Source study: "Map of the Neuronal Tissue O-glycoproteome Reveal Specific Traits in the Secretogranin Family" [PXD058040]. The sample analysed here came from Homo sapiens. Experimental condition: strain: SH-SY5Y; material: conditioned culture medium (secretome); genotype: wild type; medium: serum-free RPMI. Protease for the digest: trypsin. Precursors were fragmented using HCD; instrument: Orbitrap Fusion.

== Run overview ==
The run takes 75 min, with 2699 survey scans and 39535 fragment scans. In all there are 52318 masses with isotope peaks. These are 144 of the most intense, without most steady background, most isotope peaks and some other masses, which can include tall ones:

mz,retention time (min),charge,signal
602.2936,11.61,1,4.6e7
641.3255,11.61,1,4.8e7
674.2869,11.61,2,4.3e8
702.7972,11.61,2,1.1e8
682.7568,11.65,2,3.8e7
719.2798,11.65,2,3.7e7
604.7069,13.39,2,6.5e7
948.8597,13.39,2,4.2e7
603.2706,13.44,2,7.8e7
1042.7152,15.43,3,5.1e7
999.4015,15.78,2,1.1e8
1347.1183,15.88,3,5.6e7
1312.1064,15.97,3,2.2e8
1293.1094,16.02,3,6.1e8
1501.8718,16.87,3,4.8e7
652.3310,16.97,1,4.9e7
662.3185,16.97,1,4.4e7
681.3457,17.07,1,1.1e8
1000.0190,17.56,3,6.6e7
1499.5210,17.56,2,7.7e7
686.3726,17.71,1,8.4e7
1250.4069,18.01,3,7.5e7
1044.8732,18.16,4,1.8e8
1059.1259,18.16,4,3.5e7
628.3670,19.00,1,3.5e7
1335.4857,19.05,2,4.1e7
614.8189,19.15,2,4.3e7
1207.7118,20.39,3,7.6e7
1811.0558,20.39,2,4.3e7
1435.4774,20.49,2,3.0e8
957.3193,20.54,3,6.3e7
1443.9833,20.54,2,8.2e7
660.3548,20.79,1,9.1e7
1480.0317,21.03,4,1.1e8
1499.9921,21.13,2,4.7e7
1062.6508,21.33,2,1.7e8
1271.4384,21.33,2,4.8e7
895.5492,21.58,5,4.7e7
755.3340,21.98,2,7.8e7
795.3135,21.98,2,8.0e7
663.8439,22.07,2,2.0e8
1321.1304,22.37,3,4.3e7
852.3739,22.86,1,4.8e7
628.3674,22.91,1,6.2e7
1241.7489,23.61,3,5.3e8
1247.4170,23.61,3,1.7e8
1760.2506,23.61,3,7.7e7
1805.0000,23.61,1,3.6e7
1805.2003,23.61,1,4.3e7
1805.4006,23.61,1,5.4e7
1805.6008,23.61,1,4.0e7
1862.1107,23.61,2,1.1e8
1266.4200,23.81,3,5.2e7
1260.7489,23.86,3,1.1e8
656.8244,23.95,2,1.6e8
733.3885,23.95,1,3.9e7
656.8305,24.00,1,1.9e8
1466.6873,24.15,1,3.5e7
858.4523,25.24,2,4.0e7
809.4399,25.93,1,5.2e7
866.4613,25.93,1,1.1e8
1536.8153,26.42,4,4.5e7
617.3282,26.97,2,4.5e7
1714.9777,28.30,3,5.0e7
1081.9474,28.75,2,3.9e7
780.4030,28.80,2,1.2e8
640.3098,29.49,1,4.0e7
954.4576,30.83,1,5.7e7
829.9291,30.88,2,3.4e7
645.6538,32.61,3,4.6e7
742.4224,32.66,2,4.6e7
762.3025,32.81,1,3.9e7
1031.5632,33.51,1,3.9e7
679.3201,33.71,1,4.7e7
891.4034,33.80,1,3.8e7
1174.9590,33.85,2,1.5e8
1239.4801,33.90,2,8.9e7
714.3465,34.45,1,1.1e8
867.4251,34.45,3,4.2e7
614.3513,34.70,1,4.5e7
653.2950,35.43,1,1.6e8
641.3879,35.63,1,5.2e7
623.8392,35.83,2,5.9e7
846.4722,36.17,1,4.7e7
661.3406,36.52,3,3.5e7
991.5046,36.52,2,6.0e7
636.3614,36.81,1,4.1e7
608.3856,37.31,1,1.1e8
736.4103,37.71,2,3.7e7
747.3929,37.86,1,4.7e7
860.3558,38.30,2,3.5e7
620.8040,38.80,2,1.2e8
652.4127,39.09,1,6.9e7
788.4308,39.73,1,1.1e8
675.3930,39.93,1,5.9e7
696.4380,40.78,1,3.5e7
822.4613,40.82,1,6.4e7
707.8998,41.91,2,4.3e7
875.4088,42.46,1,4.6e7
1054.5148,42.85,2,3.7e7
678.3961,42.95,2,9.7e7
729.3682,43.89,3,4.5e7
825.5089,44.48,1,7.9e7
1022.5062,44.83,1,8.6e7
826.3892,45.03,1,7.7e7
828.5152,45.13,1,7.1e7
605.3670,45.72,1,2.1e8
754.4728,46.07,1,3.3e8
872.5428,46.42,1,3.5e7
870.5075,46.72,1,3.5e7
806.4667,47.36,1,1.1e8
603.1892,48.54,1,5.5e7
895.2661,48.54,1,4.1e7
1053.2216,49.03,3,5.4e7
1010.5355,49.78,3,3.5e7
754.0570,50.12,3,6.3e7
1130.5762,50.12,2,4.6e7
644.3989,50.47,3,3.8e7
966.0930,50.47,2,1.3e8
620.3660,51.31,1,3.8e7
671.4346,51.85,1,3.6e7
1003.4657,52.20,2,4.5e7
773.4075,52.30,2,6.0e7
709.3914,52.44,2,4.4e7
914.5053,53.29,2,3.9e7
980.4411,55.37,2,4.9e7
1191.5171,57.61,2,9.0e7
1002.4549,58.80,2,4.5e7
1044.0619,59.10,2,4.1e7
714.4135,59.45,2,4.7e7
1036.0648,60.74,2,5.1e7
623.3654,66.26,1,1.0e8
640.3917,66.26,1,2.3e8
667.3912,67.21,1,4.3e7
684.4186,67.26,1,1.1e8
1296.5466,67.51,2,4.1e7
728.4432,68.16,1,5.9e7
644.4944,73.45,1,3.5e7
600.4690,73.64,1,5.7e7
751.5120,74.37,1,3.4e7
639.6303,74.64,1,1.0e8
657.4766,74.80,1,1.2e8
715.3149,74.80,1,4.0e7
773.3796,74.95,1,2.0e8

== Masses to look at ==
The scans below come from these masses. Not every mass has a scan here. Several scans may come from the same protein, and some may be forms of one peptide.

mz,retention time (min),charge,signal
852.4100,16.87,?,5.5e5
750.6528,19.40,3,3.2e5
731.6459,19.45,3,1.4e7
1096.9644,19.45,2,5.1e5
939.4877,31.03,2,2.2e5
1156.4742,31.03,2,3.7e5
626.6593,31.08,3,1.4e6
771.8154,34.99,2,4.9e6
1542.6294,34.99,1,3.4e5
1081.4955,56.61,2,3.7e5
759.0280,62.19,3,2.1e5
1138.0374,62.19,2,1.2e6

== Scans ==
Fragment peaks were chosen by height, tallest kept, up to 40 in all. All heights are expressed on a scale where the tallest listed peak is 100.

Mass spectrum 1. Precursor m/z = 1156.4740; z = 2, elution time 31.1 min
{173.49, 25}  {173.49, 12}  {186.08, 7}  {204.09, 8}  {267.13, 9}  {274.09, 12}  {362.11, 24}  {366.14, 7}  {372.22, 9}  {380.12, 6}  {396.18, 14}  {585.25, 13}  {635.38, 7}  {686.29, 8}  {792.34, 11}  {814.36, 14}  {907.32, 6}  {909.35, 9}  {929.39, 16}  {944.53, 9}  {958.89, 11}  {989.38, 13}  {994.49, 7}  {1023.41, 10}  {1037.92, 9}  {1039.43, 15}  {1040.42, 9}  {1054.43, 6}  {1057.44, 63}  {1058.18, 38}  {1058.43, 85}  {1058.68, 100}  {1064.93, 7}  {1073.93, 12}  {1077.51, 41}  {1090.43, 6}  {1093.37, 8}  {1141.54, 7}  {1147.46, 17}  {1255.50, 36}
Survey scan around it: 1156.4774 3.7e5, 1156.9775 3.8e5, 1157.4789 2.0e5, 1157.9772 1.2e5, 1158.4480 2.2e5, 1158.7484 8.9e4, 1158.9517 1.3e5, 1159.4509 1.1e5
Candidate: PEETQTQDQPM(ox)EEEEVETF - 90%
Source protein: Heat shock protein HSP 90-alpha (HSP90AA1, P07900) (or a close relative)
Assigned peaks: 267.13 (y2) | 396.18 (y3) | 1255.50 (y10) | 585.25 (b5) | 686.29 (b6) | 814.36 (b7) | 929.39 (b8) | 1057.44 (b9) | 1039.43 (b9-18) | 1040.42 (b9-17) | 1147.46 (prec-18^2+)

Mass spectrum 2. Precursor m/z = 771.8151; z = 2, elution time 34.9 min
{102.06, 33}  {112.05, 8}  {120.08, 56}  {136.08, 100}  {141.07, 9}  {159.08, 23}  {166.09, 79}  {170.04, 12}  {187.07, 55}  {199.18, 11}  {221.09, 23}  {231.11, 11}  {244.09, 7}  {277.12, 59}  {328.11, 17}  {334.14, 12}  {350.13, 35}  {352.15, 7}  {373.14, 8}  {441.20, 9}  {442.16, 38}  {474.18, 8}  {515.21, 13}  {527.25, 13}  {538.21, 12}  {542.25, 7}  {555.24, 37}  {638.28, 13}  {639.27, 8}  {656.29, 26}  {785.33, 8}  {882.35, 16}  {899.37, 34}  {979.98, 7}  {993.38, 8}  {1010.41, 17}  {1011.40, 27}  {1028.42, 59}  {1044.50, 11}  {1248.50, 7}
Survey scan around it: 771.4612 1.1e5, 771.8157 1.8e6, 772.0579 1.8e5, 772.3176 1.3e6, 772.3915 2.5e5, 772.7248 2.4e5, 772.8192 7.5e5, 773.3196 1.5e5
Candidate: NPDDITNEEYGEF - 99%
Source protein: Heat shock protein HSP 90-alpha (HSP90AA1, P07900) (or a close relative)
Assigned peaks: 166.09 (y1) | 352.15 (y3) | 515.21 (y4) | 442.16 (b4) | 555.24 (b5) | 656.29 (b6) | 899.37 (b8) | 1028.42 (b9) | 1248.50 (b11) | 277.12 (y2-18) | 334.14 (y3-18) | 538.21 (b5-17) | 638.28 (b6-18) | 639.27 (b6-17) | 882.35 (b8-17) | 1010.41 (b9-18) | 1011.40 (b9-17) | 527.25 (a5) | 159.08 (GE-28 internal) | 187.07 (GE internal) | 221.09 (YG internal) | 244.09 (NE internal) | 328.11 (PDD internal) | 350.13 (EYG internal) | 373.14 (NEE internal) | 441.20 (PDDI internal) | 474.18 (TNEE internal) | 542.25 (PDDIT internal) | 102.06 (imm(E)) | 120.08 (imm(F)) | 136.08 (imm(Y))

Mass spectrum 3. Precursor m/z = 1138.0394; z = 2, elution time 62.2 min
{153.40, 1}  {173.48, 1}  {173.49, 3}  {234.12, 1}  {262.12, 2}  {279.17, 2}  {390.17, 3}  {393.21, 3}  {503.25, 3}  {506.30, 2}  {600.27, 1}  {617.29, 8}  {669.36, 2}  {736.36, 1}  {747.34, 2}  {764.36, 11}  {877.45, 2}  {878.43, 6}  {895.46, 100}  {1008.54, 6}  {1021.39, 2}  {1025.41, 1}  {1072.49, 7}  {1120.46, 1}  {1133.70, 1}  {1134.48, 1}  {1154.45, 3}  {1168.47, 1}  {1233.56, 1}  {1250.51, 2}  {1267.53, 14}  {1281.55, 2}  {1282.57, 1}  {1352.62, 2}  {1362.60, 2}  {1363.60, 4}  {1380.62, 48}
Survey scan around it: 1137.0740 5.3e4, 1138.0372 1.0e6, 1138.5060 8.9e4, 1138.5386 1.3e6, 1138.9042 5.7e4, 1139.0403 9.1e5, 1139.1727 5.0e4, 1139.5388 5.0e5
Candidate: VFIM(ox)DNC(cam)EELIPEYLNFI - 90%
Source protein: Heat shock protein HSP 90-alpha (HSP90AA1, P07900)
Assigned peaks: 279.17 (y2) | 393.21 (y3) | 506.30 (y4) | 669.36 (y5) | 895.46 (y7) | 1008.54 (y8) | 1025.41 (b8) | 1154.45 (b9) | 1267.53 (b10) | 1380.62 (b11) | 877.45 (y7-18) | 878.43 (y7-17) | 1250.51 (b10-17) | 1362.60 (b11-18) | 1363.60 (b11-17) | 1352.62 (a11) | 234.12 (NF-28 internal) | 262.12 (NF internal) | 390.17 (PEY internal) | 503.25 (IPEY internal) | 617.29 (PEYLN internal) | 764.36 (PEYLNF internal)

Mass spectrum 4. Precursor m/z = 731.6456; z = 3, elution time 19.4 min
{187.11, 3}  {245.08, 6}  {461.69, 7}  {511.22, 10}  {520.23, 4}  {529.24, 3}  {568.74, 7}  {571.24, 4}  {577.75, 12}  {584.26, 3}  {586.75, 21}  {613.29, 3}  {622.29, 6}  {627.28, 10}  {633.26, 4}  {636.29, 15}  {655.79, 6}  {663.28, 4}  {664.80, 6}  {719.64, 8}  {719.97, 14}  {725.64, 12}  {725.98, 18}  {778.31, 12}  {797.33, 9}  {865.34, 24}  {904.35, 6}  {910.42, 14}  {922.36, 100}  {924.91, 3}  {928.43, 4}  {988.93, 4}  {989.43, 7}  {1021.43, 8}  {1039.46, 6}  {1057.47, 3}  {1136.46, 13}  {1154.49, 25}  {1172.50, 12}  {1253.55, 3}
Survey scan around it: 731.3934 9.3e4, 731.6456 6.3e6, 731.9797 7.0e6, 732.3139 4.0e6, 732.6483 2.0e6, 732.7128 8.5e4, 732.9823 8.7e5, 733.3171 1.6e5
Candidate: ESEDKPEIEDVGSDEEEEK - 90%
Source protein: Heat shock protein HSP 90-alpha (HSP90AA1, P07900)
Assigned peaks: 663.28 (y5) | 778.31 (y6) | 865.34 (y7) | 922.36 (y8) | 461.69 (y8^2+) | 1021.43 (y9) | 511.22 (y9^2+) | 1136.46 (y10) | 568.74 (y10^2+) | 633.26 (y11^2+) | 988.93 (y17^2+) | 928.43 (b8) | 1057.47 (b9) | 529.24 (b9^2+) | 1172.50 (b10) | 586.75 (b10^2+) | 636.29 (b11^2+) | 664.80 (b12^2+) | 904.35 (y8-18) | 571.24 (b5-18) | 797.33 (b7-18) | 910.42 (b8-18) | 1039.46 (b9-18) | 520.23 (b9-18^2+) | 1154.49 (b10-18) | 577.75 (b10-18^2+) | 1253.55 (b11-18) | 627.28 (b11-18^2+) | 655.79 (b12-18^2+) | 725.64 (prec-18^3+) | 725.98 (prec-17^3+) | 245.08 (ED internal) | 584.26 (PEIED internal) | 989.43 (y17^2+ 13C)

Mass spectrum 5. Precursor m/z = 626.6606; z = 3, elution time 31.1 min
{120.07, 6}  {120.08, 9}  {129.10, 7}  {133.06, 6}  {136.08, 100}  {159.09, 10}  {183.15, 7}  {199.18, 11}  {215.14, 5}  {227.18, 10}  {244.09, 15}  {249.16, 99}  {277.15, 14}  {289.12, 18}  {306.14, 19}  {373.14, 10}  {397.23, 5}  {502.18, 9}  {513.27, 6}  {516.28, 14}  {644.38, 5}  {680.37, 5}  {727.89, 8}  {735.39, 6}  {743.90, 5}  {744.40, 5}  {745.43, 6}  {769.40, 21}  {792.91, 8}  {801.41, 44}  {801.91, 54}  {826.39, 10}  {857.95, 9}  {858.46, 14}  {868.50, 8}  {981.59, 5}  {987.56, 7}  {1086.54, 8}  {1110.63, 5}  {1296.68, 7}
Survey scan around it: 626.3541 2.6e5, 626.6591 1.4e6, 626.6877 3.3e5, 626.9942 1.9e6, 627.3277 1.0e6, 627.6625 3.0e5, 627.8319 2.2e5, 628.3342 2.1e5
Candidate: YIDQEELNKTKPIWT - 99%
Source protein: Heat shock protein HSP 90-alpha (HSP90AA1, P07900) (or a close relative)
Assigned peaks: 120.07 (y1) | 306.14 (y2) | 516.28 (y4) | 644.38 (y5) | 745.43 (y6) | 987.56 (y8) | 743.90 (y12^2+) | 801.41 (y13^2+) | 857.95 (y14^2+) | 277.15 (b2) | 735.39 (y12-17^2+) | 792.91 (y13-17^2+) | 249.16 (a2) | 244.09 (DQ internal) | 373.14 (DQE internal) | 397.23 (PIW internal) | 502.18 (DQEE internal) | 136.08 (imm(Y)) | 159.09 (imm(W)) | 744.40 (y12^2+ 13C) | 801.91 (y13^2+ 13C) | 858.46 (y14^2+ 13C)

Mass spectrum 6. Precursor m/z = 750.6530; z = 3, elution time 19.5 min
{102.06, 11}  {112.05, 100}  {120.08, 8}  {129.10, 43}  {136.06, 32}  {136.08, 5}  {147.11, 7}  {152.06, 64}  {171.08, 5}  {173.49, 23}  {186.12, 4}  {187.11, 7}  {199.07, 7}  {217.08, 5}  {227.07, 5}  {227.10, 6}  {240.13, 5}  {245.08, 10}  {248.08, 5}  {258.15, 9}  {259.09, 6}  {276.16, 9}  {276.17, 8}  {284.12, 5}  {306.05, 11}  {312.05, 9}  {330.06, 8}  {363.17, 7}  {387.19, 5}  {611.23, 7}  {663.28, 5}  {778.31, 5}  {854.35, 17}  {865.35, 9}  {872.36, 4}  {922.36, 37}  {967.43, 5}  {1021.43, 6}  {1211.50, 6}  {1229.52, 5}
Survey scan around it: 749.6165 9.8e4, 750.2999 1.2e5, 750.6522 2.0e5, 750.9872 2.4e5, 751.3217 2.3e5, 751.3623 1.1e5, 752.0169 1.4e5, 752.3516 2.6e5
Compared with scan 4, the neutral mass is about 57.02 Da heavier. The peaks in common include that scan's y5, y6, y7, y8 and y9. Moved by the same mass: that scan's b10 to 1229.52.
Candidate: ESEDK(cam)PEIEDVGSDEEEEK - 50% / ESE(cam)DKPEIEDVGSDEEEEK - 5% / ESEDKPE(cam)IEDVGSDEEEEK - 5% / ESED(cam)KPEIEDVGSDEEEEK - 5% / another sequence or form - 35%
Source protein: Heat shock protein HSP 90-alpha (HSP90AA1, P07900), if the peptide is right
Assigned peaks for the leading candidate: 147.11 (y1) | 276.16 (y2) | 663.28 (y5) | 778.31 (y6) | 865.35 (y7) | 922.36 (y8) | 1021.43 (y9) | 217.08 (b2) | 872.36 (b7) | 1229.52 (b10) | 129.10 (y1-18) | 258.15 (y2-18) | 387.19 (y3-18) | 199.07 (b2-18) | 854.35 (b7-18) | 967.43 (b8-18) | 1211.50 (b10-18) | 102.06 (a1)

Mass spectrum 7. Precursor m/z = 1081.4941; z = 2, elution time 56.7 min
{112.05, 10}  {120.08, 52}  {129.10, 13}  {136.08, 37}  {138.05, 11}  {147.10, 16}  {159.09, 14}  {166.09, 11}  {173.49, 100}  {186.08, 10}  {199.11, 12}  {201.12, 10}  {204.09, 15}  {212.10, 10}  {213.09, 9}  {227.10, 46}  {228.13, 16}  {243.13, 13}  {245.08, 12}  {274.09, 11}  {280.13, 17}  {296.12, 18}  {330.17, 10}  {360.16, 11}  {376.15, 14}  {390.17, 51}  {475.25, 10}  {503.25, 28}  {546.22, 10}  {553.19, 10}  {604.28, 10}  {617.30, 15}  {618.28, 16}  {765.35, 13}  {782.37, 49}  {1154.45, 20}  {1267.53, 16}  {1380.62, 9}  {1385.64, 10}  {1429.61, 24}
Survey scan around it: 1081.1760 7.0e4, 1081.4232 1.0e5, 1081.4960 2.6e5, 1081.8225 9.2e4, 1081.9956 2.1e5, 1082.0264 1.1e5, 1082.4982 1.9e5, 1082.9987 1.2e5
Against scan 3, the neutral mass is about 113.09 Da lighter. Recurring here: scan 3's b9, b10 and b11. Shifted by that mass: scan 3's y3 to 280.13 (y2 here), y7 to 782.37 (y6 here).
Candidate: VFIM(ox)DNC(cam)EELIPEYLNF - 90%
Source protein: Heat shock protein HSP 90-alpha (HSP90AA1, P07900)
Assigned peaks: 166.09 (y1) | 280.13 (y2) | 782.37 (y6) | 1154.45 (b9) | 1267.53 (b10) | 1380.62 (b11) | 765.35 (y6-17) | 604.28 (b5-18) | 376.15 (IM(ox)D internal) | 390.17 (PEY internal) | 503.25 (IPEY internal) | 617.30 (PEYLN internal) | 120.08 (imm(F)) | 136.08 (imm(Y))

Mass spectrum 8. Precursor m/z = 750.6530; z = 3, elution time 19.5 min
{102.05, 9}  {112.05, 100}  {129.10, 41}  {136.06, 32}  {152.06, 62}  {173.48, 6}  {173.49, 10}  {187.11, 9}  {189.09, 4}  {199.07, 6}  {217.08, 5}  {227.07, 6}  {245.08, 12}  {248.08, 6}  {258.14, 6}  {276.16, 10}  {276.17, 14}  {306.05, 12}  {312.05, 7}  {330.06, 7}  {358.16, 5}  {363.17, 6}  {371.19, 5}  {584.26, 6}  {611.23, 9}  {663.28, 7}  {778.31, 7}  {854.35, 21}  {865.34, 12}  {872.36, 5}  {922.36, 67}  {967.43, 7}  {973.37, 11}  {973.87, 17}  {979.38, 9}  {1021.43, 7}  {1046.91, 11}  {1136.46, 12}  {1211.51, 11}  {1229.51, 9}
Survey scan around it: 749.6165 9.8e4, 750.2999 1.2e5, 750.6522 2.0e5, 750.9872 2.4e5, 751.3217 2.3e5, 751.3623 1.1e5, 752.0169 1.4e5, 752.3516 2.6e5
Against scan 4, this peptide measures about 57.02 Da heavier. Recurring here: scan 4's y5, y6, y7, y8, y9 and y10. Shifted by that mass: that scan's b10 to 1229.51.
Candidate: ESEDK(cam)PEIEDVGSDEEEEK - 50% / ESE(cam)DKPEIEDVGSDEEEEK - 5% / ESEDKPE(cam)IEDVGSDEEEEK - 5% / ESED(cam)KPEIEDVGSDEEEEK - 5% / another sequence or form - 35%
Source protein: Heat shock protein HSP 90-alpha (HSP90AA1, P07900), if the peptide is right
Assigned peaks for the leading candidate: 276.16 (y2) | 663.28 (y5) | 778.31 (y6) | 865.34 (y7) | 922.36 (y8) | 1021.43 (y9) | 1136.46 (y10) | 217.08 (b2) | 872.36 (b7) | 1229.51 (b10) | 129.10 (y1-18) | 258.14 (y2-18) | 199.07 (b2-18) | 854.35 (b7-18) | 967.43 (b8-18) | 1211.51 (b10-18) | 979.38 (b17-17^2+) | 102.05 (a1) | 189.09 (a2) | 358.16 (IED internal) | 584.26 (PEIED internal)

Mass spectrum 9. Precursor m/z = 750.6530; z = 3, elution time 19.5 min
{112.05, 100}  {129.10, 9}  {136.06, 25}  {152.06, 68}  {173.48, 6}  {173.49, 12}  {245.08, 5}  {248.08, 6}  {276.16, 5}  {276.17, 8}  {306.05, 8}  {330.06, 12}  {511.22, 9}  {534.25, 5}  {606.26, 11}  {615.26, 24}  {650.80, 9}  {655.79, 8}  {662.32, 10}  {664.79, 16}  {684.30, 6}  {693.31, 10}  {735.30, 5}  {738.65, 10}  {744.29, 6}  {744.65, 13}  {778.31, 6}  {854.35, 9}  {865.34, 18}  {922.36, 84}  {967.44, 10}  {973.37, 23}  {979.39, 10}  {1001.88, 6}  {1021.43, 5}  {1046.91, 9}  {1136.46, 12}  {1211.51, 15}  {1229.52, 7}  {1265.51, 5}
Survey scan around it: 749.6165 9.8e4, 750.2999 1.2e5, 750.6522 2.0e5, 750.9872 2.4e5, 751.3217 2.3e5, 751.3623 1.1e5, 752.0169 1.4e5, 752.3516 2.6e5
Candidate: ESEDK(cam)PEIEDVGSDEEEEK - 20% / (cam)-ESEDKPEIEDVGSDEEEEK - 5% / another sequence or form - 75%
Source protein: Heat shock protein HSP 90-alpha (HSP90AA1, P07900), if the peptide is right
Assigned peaks for the leading candidate: 276.16 (y2) | 778.31 (y6) | 865.34 (y7) | 922.36 (y8) | 1021.43 (y9) | 511.22 (y9^2+) | 1136.46 (y10) | 1265.51 (y11) | 1229.52 (b10) | 615.26 (b10^2+) | 664.79 (b11^2+) | 693.31 (b12^2+) | 129.10 (y1-18) | 854.35 (b7-18) | 967.44 (b8-18) | 1211.51 (b10-18) | 606.26 (b10-18^2+) | 655.79 (b11-18^2+) | 684.30 (b12-18^2+) | 979.39 (b17-17^2+) | 744.65 (prec-18^3+) | 245.08 (ED internal)

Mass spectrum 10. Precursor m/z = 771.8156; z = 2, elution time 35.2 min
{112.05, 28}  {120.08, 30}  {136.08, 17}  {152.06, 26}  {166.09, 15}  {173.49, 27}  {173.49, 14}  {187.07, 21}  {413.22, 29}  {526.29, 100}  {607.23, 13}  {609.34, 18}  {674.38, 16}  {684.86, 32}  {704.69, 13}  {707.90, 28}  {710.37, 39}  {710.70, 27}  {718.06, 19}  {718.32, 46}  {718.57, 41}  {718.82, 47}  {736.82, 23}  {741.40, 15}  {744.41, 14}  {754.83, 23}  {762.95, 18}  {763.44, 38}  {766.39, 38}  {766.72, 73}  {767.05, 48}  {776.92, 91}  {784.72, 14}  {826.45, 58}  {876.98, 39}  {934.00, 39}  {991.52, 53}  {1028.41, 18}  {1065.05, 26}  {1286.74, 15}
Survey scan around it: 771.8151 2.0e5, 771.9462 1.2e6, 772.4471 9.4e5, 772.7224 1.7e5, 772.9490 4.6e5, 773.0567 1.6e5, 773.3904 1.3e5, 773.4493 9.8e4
Candidate: NPDDITNEEYGEF - 60% / another sequence or form - 40%
Source protein: Heat shock protein HSP 90-alpha (HSP90AA1, P07900) (or a close relative), if the peptide is right
Assigned peaks: 166.09 (y1) | 1028.41 (b9) | 120.08 (imm(F)) | 136.08 (imm(Y))

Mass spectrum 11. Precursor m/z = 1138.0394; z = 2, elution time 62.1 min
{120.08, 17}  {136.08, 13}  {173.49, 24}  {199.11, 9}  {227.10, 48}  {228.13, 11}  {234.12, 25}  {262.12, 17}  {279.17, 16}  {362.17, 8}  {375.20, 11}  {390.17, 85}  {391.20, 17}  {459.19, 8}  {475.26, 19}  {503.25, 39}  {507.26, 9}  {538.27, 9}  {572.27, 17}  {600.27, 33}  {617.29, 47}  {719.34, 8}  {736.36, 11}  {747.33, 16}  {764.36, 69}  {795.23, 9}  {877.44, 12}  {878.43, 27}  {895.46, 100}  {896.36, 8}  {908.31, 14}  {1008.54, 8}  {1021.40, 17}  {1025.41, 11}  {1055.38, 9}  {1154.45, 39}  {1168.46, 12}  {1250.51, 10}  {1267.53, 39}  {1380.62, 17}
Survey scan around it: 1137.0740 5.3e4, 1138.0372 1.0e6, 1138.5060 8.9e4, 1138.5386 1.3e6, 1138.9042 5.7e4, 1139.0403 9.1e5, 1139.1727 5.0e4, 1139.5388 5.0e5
The same precursor as scan 3 and at about the same time. The peaks in common include that scan's b8, b9, b10, b11, y2, y7 and y8.
Candidate: VFIM(ox)DNC(cam)EELIPEYLNFI - 90%
Source protein: Heat shock protein HSP 90-alpha (HSP90AA1, P07900)
Assigned peaks: 279.17 (y2) | 895.46 (y7) | 1008.54 (y8) | 507.26 (b4) | 896.36 (b7) | 1025.41 (b8) | 1154.45 (b9) | 1267.53 (b10) | 1380.62 (b11) | 375.20 (y3-18) | 877.44 (y7-18) | 878.43 (y7-17) | 1250.51 (b10-17) | 390.17 (PEY internal) | 391.20 (YLN internal) | 503.25 (IPEY internal) | 538.27 (YLNF internal) | 617.29 (PEYLN internal) | 764.36 (PEYLNF internal) | 120.08 (imm(F)) | 136.08 (imm(Y))

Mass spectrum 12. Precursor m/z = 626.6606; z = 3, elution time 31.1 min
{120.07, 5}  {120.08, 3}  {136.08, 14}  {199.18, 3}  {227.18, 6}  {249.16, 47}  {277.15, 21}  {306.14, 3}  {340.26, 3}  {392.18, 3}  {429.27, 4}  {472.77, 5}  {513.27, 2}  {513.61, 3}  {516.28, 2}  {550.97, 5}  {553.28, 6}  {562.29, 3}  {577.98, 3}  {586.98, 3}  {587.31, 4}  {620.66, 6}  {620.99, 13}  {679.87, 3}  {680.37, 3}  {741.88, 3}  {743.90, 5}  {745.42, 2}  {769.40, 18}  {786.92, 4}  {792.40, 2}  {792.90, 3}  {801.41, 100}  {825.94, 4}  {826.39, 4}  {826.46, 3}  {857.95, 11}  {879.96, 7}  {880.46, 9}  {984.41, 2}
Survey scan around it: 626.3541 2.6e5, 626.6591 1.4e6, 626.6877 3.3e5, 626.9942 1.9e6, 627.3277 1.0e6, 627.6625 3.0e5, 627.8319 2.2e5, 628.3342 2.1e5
Same precursor as scan 5 and at about the same time. Shared peaks include scan 5's b2, y1, y2, y4, y6, y12^2+, y13^2+ and y14^2+.
Candidate: YIDQEELNKTKPIWT - 99%
Source protein: Heat shock protein HSP 90-alpha (HSP90AA1, P07900) (or a close relative)
Assigned peaks: 120.07 (y1) | 306.14 (y2) | 516.28 (y4) | 745.42 (y6) | 679.87 (y11^2+) | 743.90 (y12^2+) | 801.41 (y13^2+) | 857.95 (y14^2+) | 277.15 (b2) | 392.18 (b3) | 786.92 (b13^2+) | 879.96 (b14^2+) | 792.40 (y13-18^2+) | 792.90 (y13-17^2+) | 249.16 (a2) | 620.66 (prec-18^3+) | 136.08 (imm(Y)) | 680.37 (y11^2+ 13C) | 880.46 (b14^2+ 13C)

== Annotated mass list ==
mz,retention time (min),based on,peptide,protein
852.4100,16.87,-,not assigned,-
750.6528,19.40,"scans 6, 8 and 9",ESEDK(cam)PEIEDVGSDEEEEK (uncertain),"HSP90AA1, if the peptide is right"
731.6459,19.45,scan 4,ESEDKPEIEDVGSDEEEEK,HSP90AA1
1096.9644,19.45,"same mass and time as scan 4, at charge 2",ESEDKPEIEDVGSDEEEEK,HSP90AA1
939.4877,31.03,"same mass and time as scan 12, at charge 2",YIDQEELNKTKPIWT,HSP90AA1 (or a close relative)
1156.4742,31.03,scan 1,PEETQTQDQPM(ox)EEEEVETF,HSP90AA1 (or a close relative)
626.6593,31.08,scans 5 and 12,YIDQEELNKTKPIWT,HSP90AA1 (or a close relative)
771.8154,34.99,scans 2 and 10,NPDDITNEEYGEF,HSP90AA1 (or a close relative)
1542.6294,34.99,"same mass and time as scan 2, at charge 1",NPDDITNEEYGEF,HSP90AA1 (or a close relative)
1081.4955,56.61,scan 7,VFIM(ox)DNC(cam)EELIPEYLNF,HSP90AA1
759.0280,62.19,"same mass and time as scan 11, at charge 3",VFIM(ox)DNC(cam)EELIPEYLNFI,HSP90AA1
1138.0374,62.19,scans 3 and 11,VFIM(ox)DNC(cam)EELIPEYLNFI,HSP90AA1

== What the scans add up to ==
- Scans 1, 2, 3, 4, 5, 7, 11 and 12: 6 peptides of Heat shock protein HSP 90-alpha (HSP90AA1, P07900). These scans cover residues 2-20, 251-269, 284-298, 300-312 and 368-385 of its 732 residues. 3 of the peptides could also come from a close relative. Scans 6, 8, 9 and 10 may belong here too.